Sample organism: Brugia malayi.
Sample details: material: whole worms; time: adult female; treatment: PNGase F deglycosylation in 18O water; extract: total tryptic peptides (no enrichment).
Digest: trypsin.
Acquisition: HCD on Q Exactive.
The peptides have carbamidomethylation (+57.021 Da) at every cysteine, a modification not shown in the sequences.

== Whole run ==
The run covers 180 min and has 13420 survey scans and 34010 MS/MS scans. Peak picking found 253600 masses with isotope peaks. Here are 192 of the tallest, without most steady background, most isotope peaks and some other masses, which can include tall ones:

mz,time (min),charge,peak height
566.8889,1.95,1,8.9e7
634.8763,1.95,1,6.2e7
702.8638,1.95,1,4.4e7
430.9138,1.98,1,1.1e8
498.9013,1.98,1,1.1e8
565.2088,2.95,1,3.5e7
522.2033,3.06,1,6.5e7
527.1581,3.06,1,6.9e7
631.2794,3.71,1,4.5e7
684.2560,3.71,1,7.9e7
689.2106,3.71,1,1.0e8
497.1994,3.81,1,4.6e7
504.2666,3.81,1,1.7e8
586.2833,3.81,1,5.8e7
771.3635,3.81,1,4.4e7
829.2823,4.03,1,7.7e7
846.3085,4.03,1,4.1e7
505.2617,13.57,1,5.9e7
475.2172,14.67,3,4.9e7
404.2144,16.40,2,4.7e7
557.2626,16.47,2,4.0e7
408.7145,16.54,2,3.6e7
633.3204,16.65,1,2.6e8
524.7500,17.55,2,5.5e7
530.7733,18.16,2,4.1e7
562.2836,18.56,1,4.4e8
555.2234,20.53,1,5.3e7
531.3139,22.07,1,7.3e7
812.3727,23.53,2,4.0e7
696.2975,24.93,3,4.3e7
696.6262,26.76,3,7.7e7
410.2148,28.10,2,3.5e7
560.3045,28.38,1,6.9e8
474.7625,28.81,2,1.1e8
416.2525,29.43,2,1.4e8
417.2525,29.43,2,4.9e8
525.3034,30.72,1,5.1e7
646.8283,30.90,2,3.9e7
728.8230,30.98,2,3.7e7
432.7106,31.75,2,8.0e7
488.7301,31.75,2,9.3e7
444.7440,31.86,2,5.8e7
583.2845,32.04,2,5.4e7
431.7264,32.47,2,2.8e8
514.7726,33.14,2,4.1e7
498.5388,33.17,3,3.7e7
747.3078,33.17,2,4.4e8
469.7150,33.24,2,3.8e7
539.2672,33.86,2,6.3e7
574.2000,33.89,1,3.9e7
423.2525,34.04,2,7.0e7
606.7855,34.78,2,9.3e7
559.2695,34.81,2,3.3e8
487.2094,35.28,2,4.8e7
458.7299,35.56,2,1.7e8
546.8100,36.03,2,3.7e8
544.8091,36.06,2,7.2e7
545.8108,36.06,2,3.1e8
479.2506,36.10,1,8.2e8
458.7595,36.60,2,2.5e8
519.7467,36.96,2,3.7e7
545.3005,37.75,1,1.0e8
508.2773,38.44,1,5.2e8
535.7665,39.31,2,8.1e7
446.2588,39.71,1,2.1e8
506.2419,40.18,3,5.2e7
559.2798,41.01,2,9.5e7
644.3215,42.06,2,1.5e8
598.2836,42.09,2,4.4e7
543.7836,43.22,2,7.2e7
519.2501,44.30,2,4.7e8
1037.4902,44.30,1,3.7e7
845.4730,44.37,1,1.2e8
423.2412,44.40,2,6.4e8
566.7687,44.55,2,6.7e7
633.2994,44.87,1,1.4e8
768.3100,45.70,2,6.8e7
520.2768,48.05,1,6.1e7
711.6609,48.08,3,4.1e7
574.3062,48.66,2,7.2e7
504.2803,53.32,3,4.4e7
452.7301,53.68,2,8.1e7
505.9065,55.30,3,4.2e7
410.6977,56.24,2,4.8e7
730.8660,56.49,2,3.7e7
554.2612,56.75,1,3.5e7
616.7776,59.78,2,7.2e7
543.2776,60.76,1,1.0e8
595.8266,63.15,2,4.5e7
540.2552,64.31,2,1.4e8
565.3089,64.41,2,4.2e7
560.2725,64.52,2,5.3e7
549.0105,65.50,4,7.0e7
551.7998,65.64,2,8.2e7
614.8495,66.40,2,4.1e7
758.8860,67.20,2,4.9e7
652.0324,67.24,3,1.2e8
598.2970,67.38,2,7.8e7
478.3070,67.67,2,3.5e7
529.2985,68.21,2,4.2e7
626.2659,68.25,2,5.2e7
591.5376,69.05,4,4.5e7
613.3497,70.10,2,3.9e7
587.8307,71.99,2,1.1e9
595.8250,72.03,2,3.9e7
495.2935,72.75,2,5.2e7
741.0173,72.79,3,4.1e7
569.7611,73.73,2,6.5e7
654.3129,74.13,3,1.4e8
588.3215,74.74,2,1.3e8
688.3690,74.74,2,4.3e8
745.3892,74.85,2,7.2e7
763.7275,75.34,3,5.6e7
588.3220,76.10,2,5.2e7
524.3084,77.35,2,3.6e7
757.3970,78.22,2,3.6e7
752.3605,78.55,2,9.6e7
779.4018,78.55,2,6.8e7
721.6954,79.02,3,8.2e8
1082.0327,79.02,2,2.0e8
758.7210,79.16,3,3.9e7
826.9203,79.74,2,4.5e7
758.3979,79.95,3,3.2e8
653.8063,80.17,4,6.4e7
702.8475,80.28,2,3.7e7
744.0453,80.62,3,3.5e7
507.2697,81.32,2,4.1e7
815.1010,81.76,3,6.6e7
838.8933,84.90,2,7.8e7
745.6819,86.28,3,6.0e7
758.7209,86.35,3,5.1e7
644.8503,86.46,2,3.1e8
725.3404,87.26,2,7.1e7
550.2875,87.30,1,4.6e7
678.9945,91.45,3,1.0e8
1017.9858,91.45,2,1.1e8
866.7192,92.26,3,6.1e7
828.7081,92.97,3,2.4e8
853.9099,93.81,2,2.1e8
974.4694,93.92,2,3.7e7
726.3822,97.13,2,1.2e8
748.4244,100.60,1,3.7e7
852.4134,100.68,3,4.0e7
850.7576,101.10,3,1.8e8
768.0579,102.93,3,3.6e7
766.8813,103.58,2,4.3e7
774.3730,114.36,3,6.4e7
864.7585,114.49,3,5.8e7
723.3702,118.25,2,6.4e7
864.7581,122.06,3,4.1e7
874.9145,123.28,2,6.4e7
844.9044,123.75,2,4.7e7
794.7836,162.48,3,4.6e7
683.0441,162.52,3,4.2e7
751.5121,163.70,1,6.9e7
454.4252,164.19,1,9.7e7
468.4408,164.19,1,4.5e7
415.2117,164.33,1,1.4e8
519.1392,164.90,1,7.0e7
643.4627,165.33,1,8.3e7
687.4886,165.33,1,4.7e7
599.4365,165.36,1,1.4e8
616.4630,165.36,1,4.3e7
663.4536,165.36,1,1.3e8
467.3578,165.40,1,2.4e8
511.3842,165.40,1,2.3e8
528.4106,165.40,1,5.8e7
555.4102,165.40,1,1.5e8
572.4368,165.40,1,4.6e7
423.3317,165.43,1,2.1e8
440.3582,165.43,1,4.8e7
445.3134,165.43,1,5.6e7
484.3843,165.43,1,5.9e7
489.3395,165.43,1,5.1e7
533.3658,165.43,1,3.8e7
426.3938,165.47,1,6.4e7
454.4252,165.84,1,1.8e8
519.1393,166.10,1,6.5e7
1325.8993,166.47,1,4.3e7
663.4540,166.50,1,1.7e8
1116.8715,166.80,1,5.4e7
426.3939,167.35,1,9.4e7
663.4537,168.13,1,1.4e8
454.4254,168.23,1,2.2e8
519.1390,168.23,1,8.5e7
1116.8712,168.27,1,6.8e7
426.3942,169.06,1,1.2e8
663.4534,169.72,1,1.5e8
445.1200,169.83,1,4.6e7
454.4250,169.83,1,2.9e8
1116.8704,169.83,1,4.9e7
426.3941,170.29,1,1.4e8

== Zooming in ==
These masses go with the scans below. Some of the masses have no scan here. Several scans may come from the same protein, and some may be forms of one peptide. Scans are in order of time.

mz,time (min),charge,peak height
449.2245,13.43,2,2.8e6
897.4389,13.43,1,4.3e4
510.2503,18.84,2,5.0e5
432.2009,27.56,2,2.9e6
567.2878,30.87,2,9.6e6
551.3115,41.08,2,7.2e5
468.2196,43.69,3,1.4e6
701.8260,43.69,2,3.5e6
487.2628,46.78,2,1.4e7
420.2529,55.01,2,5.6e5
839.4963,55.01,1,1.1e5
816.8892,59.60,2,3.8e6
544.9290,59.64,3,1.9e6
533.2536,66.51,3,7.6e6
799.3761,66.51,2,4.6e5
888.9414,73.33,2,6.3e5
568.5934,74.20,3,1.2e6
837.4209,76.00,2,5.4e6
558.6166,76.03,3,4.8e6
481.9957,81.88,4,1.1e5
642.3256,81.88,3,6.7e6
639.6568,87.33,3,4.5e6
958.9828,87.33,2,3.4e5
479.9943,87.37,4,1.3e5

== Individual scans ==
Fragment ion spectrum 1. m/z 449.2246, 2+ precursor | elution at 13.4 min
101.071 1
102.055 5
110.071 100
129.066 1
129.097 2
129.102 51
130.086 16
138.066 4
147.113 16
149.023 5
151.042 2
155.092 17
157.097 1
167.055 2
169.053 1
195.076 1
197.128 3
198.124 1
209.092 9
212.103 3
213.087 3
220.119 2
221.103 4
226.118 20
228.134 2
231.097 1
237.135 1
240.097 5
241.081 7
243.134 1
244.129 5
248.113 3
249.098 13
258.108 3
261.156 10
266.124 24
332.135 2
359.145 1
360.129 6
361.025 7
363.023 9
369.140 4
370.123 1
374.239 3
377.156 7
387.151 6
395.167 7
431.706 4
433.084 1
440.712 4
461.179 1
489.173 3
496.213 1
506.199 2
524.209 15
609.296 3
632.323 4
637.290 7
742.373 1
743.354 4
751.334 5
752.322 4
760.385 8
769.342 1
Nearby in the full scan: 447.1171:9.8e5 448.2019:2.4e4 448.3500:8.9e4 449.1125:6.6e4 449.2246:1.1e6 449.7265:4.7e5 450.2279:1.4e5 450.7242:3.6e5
Ions assigned: immonium Q at 101.071 | immonium E at 102.055 | immonium H at 110.071 | y1-18 at 129.102 | y1-17 at 130.086 | y1 at 147.113 | internal LN at 228.134 | internal QE-18 at 240.097 | internal EL at 243.134 | y2-17 at 244.129 | b2-18 at 248.113 | b2-17 at 249.098 | internal QE at 258.108 | y2 at 261.156 | b2 at 266.124 | internal QEE-18 at 369.140 | y3 at 374.239 | b3-18 at 377.156 | internal QEE at 387.151 | b3 at 395.167 | parent-17(2+) at 440.712 | a4 at 496.213 | b4-18 at 506.199 | b4 at 524.209 | a5 at 609.296 | y5 at 632.323 | b5 at 637.290 | y6-18 at 742.373 | y6-17 at 743.354 | b6 at 751.334 | y6 at 760.385
Rank 1: HQEELNK, secure, 99%

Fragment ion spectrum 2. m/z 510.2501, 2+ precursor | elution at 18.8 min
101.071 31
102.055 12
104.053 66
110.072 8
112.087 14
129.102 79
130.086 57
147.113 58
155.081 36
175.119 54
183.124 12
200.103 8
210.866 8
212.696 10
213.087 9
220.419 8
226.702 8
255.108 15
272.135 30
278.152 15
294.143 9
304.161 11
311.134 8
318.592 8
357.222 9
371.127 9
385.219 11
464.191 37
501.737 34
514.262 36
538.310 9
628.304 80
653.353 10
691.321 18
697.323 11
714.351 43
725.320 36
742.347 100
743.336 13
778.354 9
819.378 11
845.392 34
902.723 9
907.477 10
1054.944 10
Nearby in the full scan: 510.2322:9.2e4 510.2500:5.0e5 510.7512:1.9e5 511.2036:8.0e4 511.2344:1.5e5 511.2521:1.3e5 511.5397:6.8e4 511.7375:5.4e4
Ions assigned: immonium E at 102.055 | immonium M at 104.053 | immonium R-17 at 112.087 | y1-18 at 129.102 | y1-17 at 130.086 | y1 at 147.113 | b2-17 at 255.108 | b2 at 272.135 | y2 at 278.152 | a3 at 357.222 | b3 at 385.219 | parent-17(2+) at 501.737 | b4 at 514.262 | b5 at 628.304 | a6 at 714.351 | b6-17 at 725.320 | b6 at 742.347
Rank 1: RDLENNMK, secure, 99%

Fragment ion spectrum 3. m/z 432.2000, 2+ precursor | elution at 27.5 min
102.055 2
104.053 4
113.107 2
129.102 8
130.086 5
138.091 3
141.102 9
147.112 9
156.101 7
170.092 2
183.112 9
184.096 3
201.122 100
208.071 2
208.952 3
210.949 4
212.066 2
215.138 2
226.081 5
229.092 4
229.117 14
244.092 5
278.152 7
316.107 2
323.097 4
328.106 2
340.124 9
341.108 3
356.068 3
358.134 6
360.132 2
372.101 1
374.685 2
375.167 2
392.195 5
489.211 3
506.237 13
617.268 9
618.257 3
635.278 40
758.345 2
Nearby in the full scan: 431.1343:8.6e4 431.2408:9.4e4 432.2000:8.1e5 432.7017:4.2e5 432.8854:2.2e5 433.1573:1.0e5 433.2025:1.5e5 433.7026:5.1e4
Relative to scan 2, the neutral mass is about 156.10 Da lighter. The peaks in common include that scan's y1 and y2. Shifted by that mass: scan 2's b3 to 229.117 (b2 here).
Ions assigned: immonium E at 102.055 | immonium M at 104.053 | y1-18 at 129.102 | y1-17 at 130.086 | y1 at 147.112 | a2 at 201.122 | internal EN-18 at 226.081 | internal NN at 229.092 | b2 at 229.117 | internal EN at 244.092 | y2 at 278.152 | internal ENN-18 at 340.124 | internal ENN at 358.134 | internal NNM at 360.132 | y6(2+) at 374.685 | y3-17 at 375.167 | y3 at 392.195 | y4-17 at 489.211 | y4 at 506.237 | y5-18 at 617.268 | y5-17 at 618.257 | y5 at 635.278
Rank 1: DLENNMK, secure, 99%

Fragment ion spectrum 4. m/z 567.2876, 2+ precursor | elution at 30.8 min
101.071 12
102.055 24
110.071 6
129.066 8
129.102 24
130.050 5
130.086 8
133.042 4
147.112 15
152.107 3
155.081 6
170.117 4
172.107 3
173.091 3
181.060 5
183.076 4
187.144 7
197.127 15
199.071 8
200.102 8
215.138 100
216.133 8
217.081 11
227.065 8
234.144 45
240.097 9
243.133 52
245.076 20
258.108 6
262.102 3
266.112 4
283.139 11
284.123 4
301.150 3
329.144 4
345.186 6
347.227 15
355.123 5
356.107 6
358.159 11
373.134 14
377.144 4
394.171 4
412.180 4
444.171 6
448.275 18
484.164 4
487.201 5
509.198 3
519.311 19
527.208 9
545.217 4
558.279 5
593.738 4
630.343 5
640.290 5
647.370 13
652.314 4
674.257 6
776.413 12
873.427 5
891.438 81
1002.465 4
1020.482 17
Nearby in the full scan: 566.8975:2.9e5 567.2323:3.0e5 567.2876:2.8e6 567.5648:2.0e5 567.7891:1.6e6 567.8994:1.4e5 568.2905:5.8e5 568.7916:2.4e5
Ions assigned: immonium Q at 101.071 | immonium E at 102.055 | y1-18 at 129.102 | y1-17 at 130.086 | y1 at 147.112 | internal AT-18 at 155.081 | internal QA-28 at 172.107 | internal AT at 173.091 | internal QA at 200.102 | a2 at 215.138 | y2-18 at 216.133 | internal ED-28 at 217.081 | internal ED-18 at 227.065 | y2 at 234.144 | internal EQ-18 at 240.097 | b2 at 243.133 | internal ED at 245.076 | internal EQ at 258.108 | internal QAT-18 at 283.139 | internal QAT at 301.150 | internal EQA at 329.144 | y3 at 347.227 | internal DEQ-18 at 355.123 | b3 at 358.159 | internal DEQ at 373.134 | internal DEQA at 444.171 | y4 at 448.275 | b4 at 487.201 | y5 at 519.311 | parent-18(2+) at 558.279 | y6-17 at 630.343 | y6 at 647.370 | y7 at 776.413 | y8-18 at 873.427 | y8 at 891.438 | y9-18 at 1002.465 | y9 at 1020.482
Rank 1: LEDEQATISK, secure, 99%

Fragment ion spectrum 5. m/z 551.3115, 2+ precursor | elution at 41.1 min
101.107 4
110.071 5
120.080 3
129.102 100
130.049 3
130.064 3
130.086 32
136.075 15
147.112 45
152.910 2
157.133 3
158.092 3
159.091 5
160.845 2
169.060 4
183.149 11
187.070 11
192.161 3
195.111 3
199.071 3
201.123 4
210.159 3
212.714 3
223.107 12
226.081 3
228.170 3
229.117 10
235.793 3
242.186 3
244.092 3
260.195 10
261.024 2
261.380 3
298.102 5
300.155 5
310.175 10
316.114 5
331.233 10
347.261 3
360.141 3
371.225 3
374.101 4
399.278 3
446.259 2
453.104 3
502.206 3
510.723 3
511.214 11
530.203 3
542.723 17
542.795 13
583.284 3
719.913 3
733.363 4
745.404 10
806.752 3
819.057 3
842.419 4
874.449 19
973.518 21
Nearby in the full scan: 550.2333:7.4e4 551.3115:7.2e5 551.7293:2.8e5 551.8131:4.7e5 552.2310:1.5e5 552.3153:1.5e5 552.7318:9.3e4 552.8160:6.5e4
Ions assigned: a1 at 101.107 | y1-18 at 129.102 | y1-17 at 130.086 | y1 at 147.112 | b2-18 at 210.159 | b2 at 228.170 | y2-18 at 242.186 | y2 at 260.195 | internal EGE-18 at 298.102 | internal GEI at 300.155 | internal EGE at 316.114 | y3 at 331.233 | y4 at 446.259 | parent-17(2+) at 542.795 | y7 at 745.404 | b8 at 842.419 | y8 at 874.449 | y9 at 973.518
Rank 1: KVEGEIDALK, secure, 99%

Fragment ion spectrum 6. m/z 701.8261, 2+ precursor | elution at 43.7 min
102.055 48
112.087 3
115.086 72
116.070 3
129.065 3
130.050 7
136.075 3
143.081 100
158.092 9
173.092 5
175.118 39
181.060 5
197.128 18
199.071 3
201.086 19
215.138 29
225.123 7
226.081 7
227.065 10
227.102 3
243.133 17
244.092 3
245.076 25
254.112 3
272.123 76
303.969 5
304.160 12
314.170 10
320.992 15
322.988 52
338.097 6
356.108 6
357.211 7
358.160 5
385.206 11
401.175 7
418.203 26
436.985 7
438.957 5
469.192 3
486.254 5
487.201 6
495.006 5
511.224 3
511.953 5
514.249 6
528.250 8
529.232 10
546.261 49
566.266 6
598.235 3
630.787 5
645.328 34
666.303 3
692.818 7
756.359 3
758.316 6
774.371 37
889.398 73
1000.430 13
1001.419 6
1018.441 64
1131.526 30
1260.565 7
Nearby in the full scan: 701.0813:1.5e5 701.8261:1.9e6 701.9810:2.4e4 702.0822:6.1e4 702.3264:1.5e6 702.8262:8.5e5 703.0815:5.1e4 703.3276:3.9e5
Ions assigned: immonium E at 102.055 | immonium R-17 at 112.087 | a2 at 115.086 | b2 at 143.081 | y1-17 at 158.092 | internal AE-28 at 173.092 | y1 at 175.118 | internal AE at 201.086 | internal EL-28 at 215.138 | internal EL-18 at 225.123 | internal NE-18 at 226.081 | internal ED-18 at 227.065 | internal EL at 243.133 | internal NE at 244.092 | internal ED at 245.076 | b3-18 at 254.112 | b3 at 272.123 | y2 at 304.160 | internal AEL at 314.170 | a4 at 357.211 | internal LED at 358.160 | b4 at 385.206 | y3-17 at 401.175 | y3 at 418.203 | a5 at 486.254 | internal ELED at 487.201 | b5 at 514.249 | y4-18 at 528.250 | y4-17 at 529.232 | y4 at 546.261 | y9(2+) at 566.266 | y10(2+) at 630.787 | y5 at 645.328 | y11(2+) at 666.303 | parent-18(2+) at 692.818 | y6-18 at 756.359 | b7 at 758.316 | y6 at 774.371 | y7 at 889.398 | y8-18 at 1000.430 | y8-17 at 1001.419 | y8 at 1018.441 | y9 at 1131.526 | y10 at 1260.565
Rank 1: AAELEDEVQNER, secure, 99%

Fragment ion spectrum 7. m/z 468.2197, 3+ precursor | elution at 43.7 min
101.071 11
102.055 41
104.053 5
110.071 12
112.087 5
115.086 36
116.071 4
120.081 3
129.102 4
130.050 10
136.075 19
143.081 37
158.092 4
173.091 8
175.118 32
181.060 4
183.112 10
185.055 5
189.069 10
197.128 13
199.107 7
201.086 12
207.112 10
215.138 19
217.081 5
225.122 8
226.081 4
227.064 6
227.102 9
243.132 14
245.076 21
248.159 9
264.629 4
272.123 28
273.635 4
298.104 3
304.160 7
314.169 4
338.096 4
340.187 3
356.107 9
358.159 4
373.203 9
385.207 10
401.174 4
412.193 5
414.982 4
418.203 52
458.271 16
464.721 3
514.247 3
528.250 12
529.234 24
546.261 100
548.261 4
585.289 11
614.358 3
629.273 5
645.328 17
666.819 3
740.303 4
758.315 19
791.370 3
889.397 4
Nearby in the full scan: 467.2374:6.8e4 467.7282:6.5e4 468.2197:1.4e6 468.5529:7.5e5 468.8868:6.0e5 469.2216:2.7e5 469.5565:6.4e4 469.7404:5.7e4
Same neutral mass as scan 6, at another charge and at about the same time. Recurring here: scan 6's b5, b7, y1, y2, y3, y4, y5 and y7.
Ions assigned: immonium Q at 101.071 | immonium E at 102.055 | immonium R-17 at 112.087 | a2 at 115.086 | b2 at 143.081 | y1-17 at 158.092 | internal AE-28 at 173.091 | y1 at 175.118 | internal AE at 201.086 | internal EL-28 at 215.138 | internal ED-28 at 217.081 | internal EL-18 at 225.122 | internal ED-18 at 227.064 | internal EL at 243.132 | internal ED at 245.076 | y4-18(2+) at 264.629 | b3 at 272.123 | y4(2+) at 273.635 | y2 at 304.160 | internal AEL at 314.169 | internal LED at 358.159 | b4 at 385.207 | y3-17 at 401.174 | y3 at 418.203 | b5 at 514.247 | y4-18 at 528.250 | y4-17 at 529.234 | y4 at 546.261 | b6 at 629.273 | y5 at 645.328 | b7-18 at 740.303 | b7 at 758.315 | y7 at 889.397
Rank 1: AAELEDEVQNER, secure, 99%

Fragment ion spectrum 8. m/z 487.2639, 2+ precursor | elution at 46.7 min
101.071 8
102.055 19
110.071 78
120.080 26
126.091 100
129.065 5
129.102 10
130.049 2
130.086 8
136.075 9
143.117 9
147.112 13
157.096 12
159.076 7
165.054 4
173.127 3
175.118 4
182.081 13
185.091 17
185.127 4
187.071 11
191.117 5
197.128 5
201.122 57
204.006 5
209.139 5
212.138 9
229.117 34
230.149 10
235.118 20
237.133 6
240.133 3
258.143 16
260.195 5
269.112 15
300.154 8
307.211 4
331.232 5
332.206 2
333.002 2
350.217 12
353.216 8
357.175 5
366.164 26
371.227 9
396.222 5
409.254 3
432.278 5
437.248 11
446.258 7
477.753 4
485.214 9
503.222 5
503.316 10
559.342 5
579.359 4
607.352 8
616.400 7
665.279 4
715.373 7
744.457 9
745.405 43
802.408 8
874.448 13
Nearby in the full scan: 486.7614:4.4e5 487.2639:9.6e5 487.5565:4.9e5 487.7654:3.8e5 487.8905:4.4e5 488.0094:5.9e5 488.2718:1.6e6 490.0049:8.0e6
Compared with scan 5, this peptide measures about 128.10 Da lighter. Recurring here: that scan's y1, y2, y3, y4, y7 and y8.
Ions assigned: immonium E at 102.055 | y1-18 at 129.102 | y1-17 at 130.086 | y1 at 147.112 | a2 at 201.122 | b2 at 229.117 | a3 at 258.143 | y2 at 260.195 | internal GEI at 300.154 | y3 at 331.232 | y4 at 446.258 | y5 at 559.342 | y7 at 745.405 | y8 at 874.448
Rank 1: VEGEIDALK, secure, 99%

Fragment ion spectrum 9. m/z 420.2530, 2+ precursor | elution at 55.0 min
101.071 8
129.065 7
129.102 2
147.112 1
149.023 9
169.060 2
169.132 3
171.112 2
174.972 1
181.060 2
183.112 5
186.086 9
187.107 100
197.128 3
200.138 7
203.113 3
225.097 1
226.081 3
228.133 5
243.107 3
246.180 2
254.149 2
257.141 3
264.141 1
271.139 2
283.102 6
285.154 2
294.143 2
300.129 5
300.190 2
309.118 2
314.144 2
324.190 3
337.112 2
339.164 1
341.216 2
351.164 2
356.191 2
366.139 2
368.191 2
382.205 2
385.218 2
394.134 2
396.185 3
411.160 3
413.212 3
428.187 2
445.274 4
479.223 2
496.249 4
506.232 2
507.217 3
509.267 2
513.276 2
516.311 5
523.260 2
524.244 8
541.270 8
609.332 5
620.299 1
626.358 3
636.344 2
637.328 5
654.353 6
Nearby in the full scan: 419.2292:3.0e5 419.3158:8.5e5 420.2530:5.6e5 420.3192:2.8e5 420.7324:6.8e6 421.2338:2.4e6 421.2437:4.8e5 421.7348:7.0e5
Ions assigned: immonium Q at 101.071 | y1-18 at 129.102 | y1 at 147.112 | a2 at 183.112 | y2 at 246.180 | b3 at 324.190 | y4 at 445.274 | y5 at 516.311
Rank 1: (-17.03)-QVLAAQVK, probable, 90%

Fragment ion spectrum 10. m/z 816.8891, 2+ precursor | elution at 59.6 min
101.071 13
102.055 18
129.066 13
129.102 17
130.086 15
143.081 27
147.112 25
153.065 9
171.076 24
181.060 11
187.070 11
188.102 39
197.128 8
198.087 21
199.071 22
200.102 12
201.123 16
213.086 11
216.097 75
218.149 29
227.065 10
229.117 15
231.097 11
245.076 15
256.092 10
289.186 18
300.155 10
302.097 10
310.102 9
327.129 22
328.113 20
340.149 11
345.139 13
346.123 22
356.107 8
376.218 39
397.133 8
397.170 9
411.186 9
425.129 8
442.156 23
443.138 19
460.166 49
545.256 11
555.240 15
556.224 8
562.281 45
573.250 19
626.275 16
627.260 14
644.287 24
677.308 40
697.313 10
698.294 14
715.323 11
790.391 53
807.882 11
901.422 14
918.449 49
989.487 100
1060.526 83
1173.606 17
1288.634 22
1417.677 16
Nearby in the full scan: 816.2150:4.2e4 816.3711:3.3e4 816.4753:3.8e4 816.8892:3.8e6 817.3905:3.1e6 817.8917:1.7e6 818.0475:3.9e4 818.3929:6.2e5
Ions assigned: immonium Q at 101.071 | immonium E at 102.055 | y1-18 at 129.102 | y1-17 at 130.086 | internal AA at 143.081 | y1 at 147.112 | internal GE at 187.070 | a2 at 188.102 | b2-18 at 198.087 | b2-17 at 199.071 | internal AQ at 200.102 | y2-17 at 201.123 | internal TE-18 at 213.086 | b2 at 216.097 | y2 at 218.149 | internal ED-18 at 227.065 | internal DL at 229.117 | internal TE at 231.097 | internal ED at 245.076 | y3 at 289.186 | internal DLA at 300.155 | internal DGE at 302.097 | b3-18 at 327.129 | b3-17 at 328.113 | b3 at 345.139 | internal TED at 346.123 | y4 at 376.218 | b4-18 at 442.156 | b4-17 at 443.138 | b4 at 460.166 | y6-17 at 545.256 | b5-18 at 555.240 | b5-17 at 556.224 | y6 at 562.281 | b5 at 573.250 | b6-18 at 626.275 | b6-17 at 627.260 | b6 at 644.287 | y7 at 677.308 | b7-18 at 697.313 | b7-17 at 698.294 | b7 at 715.323 | y8 at 790.391 | parent-18(2+) at 807.882 | y9-17 at 901.422 | y9 at 918.449 | y10 at 989.487 | y11 at 1060.526 | y12 at 1173.606 | y13 at 1288.634 | y14 at 1417.677
Rank 1: NTEDLAAQLDGESAAK, secure, 99%

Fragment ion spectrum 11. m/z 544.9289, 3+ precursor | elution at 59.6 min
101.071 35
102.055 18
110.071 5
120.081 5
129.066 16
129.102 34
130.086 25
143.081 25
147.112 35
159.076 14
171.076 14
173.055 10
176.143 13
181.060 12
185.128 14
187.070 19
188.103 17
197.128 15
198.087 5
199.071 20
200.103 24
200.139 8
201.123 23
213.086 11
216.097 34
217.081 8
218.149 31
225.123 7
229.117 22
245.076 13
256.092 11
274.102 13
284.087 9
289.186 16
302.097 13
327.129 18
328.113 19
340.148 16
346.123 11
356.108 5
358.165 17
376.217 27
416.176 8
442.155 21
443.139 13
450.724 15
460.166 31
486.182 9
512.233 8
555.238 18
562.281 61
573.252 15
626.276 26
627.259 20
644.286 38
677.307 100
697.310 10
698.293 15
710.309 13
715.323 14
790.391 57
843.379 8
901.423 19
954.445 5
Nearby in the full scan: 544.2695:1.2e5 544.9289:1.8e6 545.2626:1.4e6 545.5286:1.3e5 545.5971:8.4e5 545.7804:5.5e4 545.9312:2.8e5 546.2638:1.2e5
The same neutral mass as scan 10, in a different charge state and at about the same time. Recurring here: scan 10's b7, y1, y2, y3, y4, y6, y7 and y8.
Ions assigned: immonium Q at 101.071 | immonium E at 102.055 | y1-18 at 129.102 | y1-17 at 130.086 | internal AA at 143.081 | y1 at 147.112 | internal SA at 159.076 | internal DG at 173.055 | internal LA at 185.128 | internal GE at 187.070 | a2 at 188.103 | b2-18 at 198.087 | b2-17 at 199.071 | internal AQ at 200.103 | y2-18 at 200.139 | y2-17 at 201.123 | b2 at 216.097 | internal ES at 217.081 | y2 at 218.149 | internal DL at 229.117 | internal ED at 245.076 | internal GES-18 at 256.092 | internal GES at 274.102 | internal DGE-18 at 284.087 | y3 at 289.186 | internal DGE at 302.097 | b3-18 at 327.129 | b3-17 at 328.113 | internal TED at 346.123 | y4 at 376.217 | b4-18 at 442.155 | b4-17 at 443.139 | y9-18(2+) at 450.724 | b4 at 460.166 | b5-18 at 555.238 | y6 at 562.281 | b5 at 573.252 | b6-18 at 626.276 | b6-17 at 627.259 | b6 at 644.286 | y7 at 677.307 | b7-18 at 697.310 | b7-17 at 698.293 | b7 at 715.323 | y8 at 790.391 | b8 at 843.379 | y9-17 at 901.423
Rank 1: NTEDLAAQLDGESAAK, secure, 99%

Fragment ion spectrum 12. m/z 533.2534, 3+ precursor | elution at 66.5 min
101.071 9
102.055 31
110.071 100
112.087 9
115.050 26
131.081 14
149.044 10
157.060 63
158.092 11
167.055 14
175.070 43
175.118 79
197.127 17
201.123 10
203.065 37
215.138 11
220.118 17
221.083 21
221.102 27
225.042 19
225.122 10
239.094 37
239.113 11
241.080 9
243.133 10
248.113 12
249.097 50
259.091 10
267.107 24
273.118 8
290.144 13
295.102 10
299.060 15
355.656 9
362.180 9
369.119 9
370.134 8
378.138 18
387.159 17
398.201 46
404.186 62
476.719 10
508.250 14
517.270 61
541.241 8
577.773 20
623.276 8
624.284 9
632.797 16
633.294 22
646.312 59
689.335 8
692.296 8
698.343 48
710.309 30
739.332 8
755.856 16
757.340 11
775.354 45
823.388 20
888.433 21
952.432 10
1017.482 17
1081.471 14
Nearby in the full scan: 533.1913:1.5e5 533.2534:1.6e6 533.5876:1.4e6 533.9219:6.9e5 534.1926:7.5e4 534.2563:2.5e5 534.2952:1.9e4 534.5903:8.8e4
Ions assigned: immonium Q at 101.071 | immonium E at 102.055 | immonium H at 110.071 | immonium R-17 at 112.087 | y1-17 at 158.092 | a2 at 175.070 | y1 at 175.118 | b2 at 203.065 | internal EL-28 at 215.138 | internal EL-18 at 225.122 | internal HE-28 at 239.113 | internal EE-18 at 241.080 | internal EL at 243.133 | internal HE-18 at 249.097 | internal EE at 259.091 | internal HE at 267.107 | y2-17 at 273.118 | y2 at 290.144 | b6(2+) at 355.656 | y3-17 at 387.159 | y3 at 404.186 | b8(2+) at 476.719 | internal IQHE at 508.250 | y4 at 517.270 | b9(2+) at 541.241 | y9(2+) at 577.773 | y10-18(2+) at 632.797 | y10-17(2+) at 633.294 | y5 at 646.312 | y11-18(2+) at 689.335 | b6-18 at 692.296 | y11(2+) at 698.343 | b6 at 710.309 | y12(2+) at 755.856 | y6-18 at 757.340 | y6 at 775.354 | b7 at 823.388 | y7 at 888.433 | b8 at 952.432 | y8 at 1017.482 | b9 at 1081.471
Rank 1: SDIQHELEELNDR, secure, 99%

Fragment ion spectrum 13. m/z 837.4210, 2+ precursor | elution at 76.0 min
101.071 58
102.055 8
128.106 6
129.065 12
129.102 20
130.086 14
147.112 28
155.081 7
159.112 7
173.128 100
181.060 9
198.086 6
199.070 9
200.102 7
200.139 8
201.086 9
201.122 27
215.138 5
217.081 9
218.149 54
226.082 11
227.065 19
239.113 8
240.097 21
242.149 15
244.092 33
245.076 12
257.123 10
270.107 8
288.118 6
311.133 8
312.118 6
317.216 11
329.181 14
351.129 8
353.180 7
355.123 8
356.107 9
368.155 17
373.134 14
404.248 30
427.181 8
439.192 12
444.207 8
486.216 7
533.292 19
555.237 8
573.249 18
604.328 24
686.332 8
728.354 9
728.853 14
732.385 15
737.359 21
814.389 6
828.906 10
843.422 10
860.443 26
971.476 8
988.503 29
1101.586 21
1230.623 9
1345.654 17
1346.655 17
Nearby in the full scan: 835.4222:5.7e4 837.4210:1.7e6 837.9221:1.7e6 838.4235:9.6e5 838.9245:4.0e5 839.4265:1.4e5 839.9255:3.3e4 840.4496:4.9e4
Ions assigned: immonium Q at 101.071 | immonium E at 102.055 | y1-18 at 129.102 | y1-17 at 130.086 | y1 at 147.112 | a2 at 173.128 | internal ES-18 at 199.070 | internal QA at 200.102 | y2-18 at 200.139 | internal AE at 201.086 | b2 at 201.122 | internal ES at 217.081 | y2 at 218.149 | internal DE-18 at 227.065 | internal LQ at 242.149 | internal QD at 244.092 | internal DE at 245.076 | internal QQ at 257.123 | internal AES-18 at 270.107 | internal AES at 288.118 | y3 at 317.216 | b3 at 329.181 | internal QDE-18 at 355.123 | internal QDE at 373.134 | y4 at 404.248 | b4-17 at 427.181 | b4 at 444.207 | internal LQDE at 486.216 | y5 at 533.292 | b5-18 at 555.237 | b5 at 573.249 | y6 at 604.328 | b6 at 686.332 | y13-18(2+) at 728.354 | y13-17(2+) at 728.853 | y7 at 732.385 | y13(2+) at 737.359 | b7 at 814.389 | parent-17(2+) at 828.906 | y8-17 at 843.422 | y8 at 860.443 | y9-17 at 971.476 | y9 at 988.503 | y10 at 1101.586 | y11 at 1230.623 | y12 at 1345.654 | y12+i at 1346.655
Rank 1: SLQDELQQQAESVAK, secure, 99%

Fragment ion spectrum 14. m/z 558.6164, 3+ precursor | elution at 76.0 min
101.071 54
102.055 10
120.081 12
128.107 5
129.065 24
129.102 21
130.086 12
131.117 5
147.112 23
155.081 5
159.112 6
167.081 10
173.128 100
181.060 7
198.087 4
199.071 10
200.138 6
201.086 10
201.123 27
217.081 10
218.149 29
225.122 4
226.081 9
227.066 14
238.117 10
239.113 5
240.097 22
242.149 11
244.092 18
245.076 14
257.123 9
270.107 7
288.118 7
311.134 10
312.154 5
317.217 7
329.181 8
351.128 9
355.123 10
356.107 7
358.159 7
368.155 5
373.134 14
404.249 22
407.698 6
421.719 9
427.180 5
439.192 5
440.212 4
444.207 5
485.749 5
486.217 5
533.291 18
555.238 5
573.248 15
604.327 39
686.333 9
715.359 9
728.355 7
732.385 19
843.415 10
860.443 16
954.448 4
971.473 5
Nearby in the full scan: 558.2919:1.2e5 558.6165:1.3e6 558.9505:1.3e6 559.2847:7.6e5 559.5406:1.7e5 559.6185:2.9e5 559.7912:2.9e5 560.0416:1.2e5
The same neutral mass as scan 13, in a different charge state and at about the same time. The peaks in common include that scan's y1, y2, y3, y4, y5, y6, y7 and y8.
Ions assigned: immonium Q at 101.071 | immonium E at 102.055 | y1-18 at 129.102 | y1-17 at 130.086 | y1 at 147.112 | y3(2+) at 159.112 | a2 at 173.128 | internal ES-18 at 199.071 | y2-18 at 200.138 | internal AE at 201.086 | b2 at 201.123 | internal ES at 217.081 | y2 at 218.149 | internal DE-18 at 227.066 | internal LQ at 242.149 | internal QD at 244.092 | internal DE at 245.076 | internal QQ at 257.123 | internal AES-18 at 270.107 | internal AES at 288.118 | b3-17 at 312.154 | y3 at 317.217 | b3 at 329.181 | internal QDE-18 at 355.123 | internal DEL at 358.159 | internal QDE at 373.134 | y4 at 404.249 | y8-18(2+) at 421.719 | b4-17 at 427.180 | b4 at 444.207 | y9-18(2+) at 485.749 | internal LQDE at 486.217 | y5 at 533.291 | b5-18 at 555.238 | b5 at 573.248 | y6 at 604.327 | b6 at 686.333 | y7-17 at 715.359 | y13-18(2+) at 728.355 | y7 at 732.385 | y8-17 at 843.415 | y8 at 860.443 | y9-17 at 971.473
Rank 1: SLQDELQQQAESVAK, secure, 99%

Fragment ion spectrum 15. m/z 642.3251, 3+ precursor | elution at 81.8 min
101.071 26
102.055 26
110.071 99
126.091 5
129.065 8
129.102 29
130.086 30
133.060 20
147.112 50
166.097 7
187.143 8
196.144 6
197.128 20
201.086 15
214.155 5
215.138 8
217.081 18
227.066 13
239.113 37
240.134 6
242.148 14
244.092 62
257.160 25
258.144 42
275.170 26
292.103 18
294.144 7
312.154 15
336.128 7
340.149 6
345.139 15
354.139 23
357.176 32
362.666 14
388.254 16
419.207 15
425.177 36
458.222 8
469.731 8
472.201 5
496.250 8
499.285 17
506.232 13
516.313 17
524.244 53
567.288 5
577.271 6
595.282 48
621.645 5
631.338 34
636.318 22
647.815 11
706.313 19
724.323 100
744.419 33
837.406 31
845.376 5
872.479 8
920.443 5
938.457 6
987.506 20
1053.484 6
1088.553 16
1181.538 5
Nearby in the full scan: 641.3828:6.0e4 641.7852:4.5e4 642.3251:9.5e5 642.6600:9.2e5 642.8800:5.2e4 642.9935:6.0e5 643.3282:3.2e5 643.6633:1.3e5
Ions assigned: immonium Q at 101.071 | immonium E at 102.055 | immonium H at 110.071 | y1-18 at 129.102 | y1-17 at 130.086 | y1 at 147.112 | internal LT-28 at 187.143 | internal LT-18 at 197.128 | internal AE at 201.086 | internal QL-28 at 214.155 | internal LT at 215.138 | internal TD at 217.081 | b2 at 239.113 | internal QL at 242.148 | internal DQ at 244.092 | y2-18 at 257.160 | y2-17 at 258.144 | y2 at 275.170 | b3-18 at 336.128 | internal TDQ at 345.139 | b3 at 354.139 | internal DQL at 357.176 | b7(2+) at 362.666 | y3 at 388.254 | b8(2+) at 419.207 | b4 at 425.177 | internal LTDQ at 458.222 | b9(2+) at 469.731 | internal DQLD at 472.201 | a5 at 496.250 | y4-17 at 499.285 | b5-18 at 506.232 | y4 at 516.313 | b5 at 524.244 | a6 at 567.288 | b6-18 at 577.271 | b6 at 595.282 | y5 at 631.338 | parent-18(3+) at 636.318 | b12(2+) at 647.815 | b7-18 at 706.313 | b7 at 724.323 | y6 at 744.419 | b8 at 837.406 | y7 at 872.479 | b9-18 at 920.443 | b9 at 938.457 | y8 at 987.506 | b10 at 1053.484 | y9 at 1088.553 | b11 at 1181.538
Rank 1: HTDAVAELTDQLDQIQK, secure, 99%

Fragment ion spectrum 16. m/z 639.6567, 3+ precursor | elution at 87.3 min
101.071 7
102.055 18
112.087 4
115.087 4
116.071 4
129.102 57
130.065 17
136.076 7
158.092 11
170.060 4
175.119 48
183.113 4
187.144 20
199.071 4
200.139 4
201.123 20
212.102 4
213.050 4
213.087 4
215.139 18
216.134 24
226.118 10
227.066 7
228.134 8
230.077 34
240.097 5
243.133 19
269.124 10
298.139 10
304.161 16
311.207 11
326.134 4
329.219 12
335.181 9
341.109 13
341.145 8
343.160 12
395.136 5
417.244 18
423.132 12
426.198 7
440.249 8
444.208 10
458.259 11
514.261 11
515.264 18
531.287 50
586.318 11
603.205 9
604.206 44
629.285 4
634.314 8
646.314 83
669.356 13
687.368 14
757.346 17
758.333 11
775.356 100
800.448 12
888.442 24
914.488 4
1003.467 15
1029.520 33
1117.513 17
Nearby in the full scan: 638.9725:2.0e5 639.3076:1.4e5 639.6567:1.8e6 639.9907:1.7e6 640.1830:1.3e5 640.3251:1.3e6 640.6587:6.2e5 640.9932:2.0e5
Ions assigned: immonium Q at 101.071 | immonium E at 102.055 | immonium R-17 at 112.087 | y1-17 at 158.092 | y1 at 175.119 | internal TL-28 at 187.144 | internal LN-28 at 200.139 | internal TL at 215.139 | b2 at 216.134 | internal LN at 228.134 | internal ND at 230.077 | internal LE at 243.133 | y2 at 304.161 | b3-18 at 311.207 | b3 at 329.219 | b6-18(2+) at 335.181 | internal LND at 343.160 | y3 at 417.244 | b4-18 at 440.249 | internal TLND at 444.208 | b4 at 458.259 | y4-17 at 514.261 | b9(2+) at 515.264 | y4 at 531.287 | b5 at 586.318 | y5-17 at 629.285 | y5 at 646.314 | b6-18 at 669.356 | b6 at 687.368 | y6-18 at 757.346 | y6-17 at 758.333 | y6 at 775.356 | b7 at 800.448 | y7 at 888.442 | b8 at 914.488 | y8 at 1003.467 | b9 at 1029.520 | y9 at 1117.513
Rank 1: SKLEQTLNDLEDNLER, secure, 99%

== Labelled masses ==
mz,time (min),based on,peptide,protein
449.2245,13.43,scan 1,HQEELNK,"Myosin heavy chain B (MHC B), putative (A0A4E9FJB5)"
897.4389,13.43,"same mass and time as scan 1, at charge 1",HQEELNK,"Myosin heavy chain B (MHC B), putative (A0A4E9FJB5)"
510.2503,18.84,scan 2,RDLENNMK,"Myosin heavy chain B (MHC B), putative (A0A4E9FJB5)"
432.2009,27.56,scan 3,DLENNMK,"Myosin heavy chain B (MHC B), putative (A0A4E9FJB5)"
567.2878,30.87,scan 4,LEDEQATISK,"Myosin heavy chain B (MHC B), putative (A0A4E9FJB5)"
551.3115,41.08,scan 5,KVEGEIDALK,"Myosin heavy chain B (MHC B), putative (A0A4E9FJB5)"
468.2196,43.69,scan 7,AAELEDEVQNER,"Myosin heavy chain B (MHC B), putative (A0A4E9FJB5)"
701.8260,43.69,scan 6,AAELEDEVQNER,"Myosin heavy chain B (MHC B), putative (A0A4E9FJB5)"
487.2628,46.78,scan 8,VEGEIDALK,"Myosin heavy chain B (MHC B), putative (A0A4E9FJB5)"
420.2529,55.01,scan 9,(-17.03)-QVLAAQVK,"Myosin heavy chain B (MHC B), putative (A0A4E9FJB5)"
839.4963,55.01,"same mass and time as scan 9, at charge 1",(-17.03)-QVLAAQVK,"Myosin heavy chain B (MHC B), putative (A0A4E9FJB5)"
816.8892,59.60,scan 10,NTEDLAAQLDGESAAK,"Myosin heavy chain B (MHC B), putative (A0A4E9FJB5)"
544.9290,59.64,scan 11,NTEDLAAQLDGESAAK,"Myosin heavy chain B (MHC B), putative (A0A4E9FJB5)"
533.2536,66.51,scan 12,SDIQHELEELNDR,"Myosin heavy chain B (MHC B), putative (A0A4E9FJB5)"
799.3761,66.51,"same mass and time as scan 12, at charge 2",SDIQHELEELNDR,"Myosin heavy chain B (MHC B), putative (A0A4E9FJB5)"
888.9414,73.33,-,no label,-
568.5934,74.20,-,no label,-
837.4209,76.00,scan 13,SLQDELQQQAESVAK,"Myosin heavy chain B (MHC B), putative (A0A4E9FJB5)"
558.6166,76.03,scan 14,SLQDELQQQAESVAK,"Myosin heavy chain B (MHC B), putative (A0A4E9FJB5)"
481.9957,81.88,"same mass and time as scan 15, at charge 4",HTDAVAELTDQLDQIQK,"Myosin heavy chain B (MHC B), putative (A0A4E9FJB5)"
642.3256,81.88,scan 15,HTDAVAELTDQLDQIQK,"Myosin heavy chain B (MHC B), putative (A0A4E9FJB5)"
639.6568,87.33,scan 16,SKLEQTLNDLEDNLER,"Myosin heavy chain B (MHC B), putative (A0A4E9FJB5)"
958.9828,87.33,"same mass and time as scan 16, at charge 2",SKLEQTLNDLEDNLER,"Myosin heavy chain B (MHC B), putative (A0A4E9FJB5)"
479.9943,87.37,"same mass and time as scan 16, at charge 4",SKLEQTLNDLEDNLER,"Myosin heavy chain B (MHC B), putative (A0A4E9FJB5)"

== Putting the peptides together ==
- Scans 1, 2, 3, 4, 5, 6, 7, 8, 9, 10, 11, 12, 13, 14, 15 and 16: 13 peptides of Myosin heavy chain B (MHC B), putative (Bm3307, A0A4E9FJB5). These scans cover residues 956-965, 991-1005, 1012-1018, 1039-1054, 1088-1095, 1108-1117, 1129-1140, 1151-1163, 1210-1226, 1241-1256 and 1341-1348 of its 1970 residues.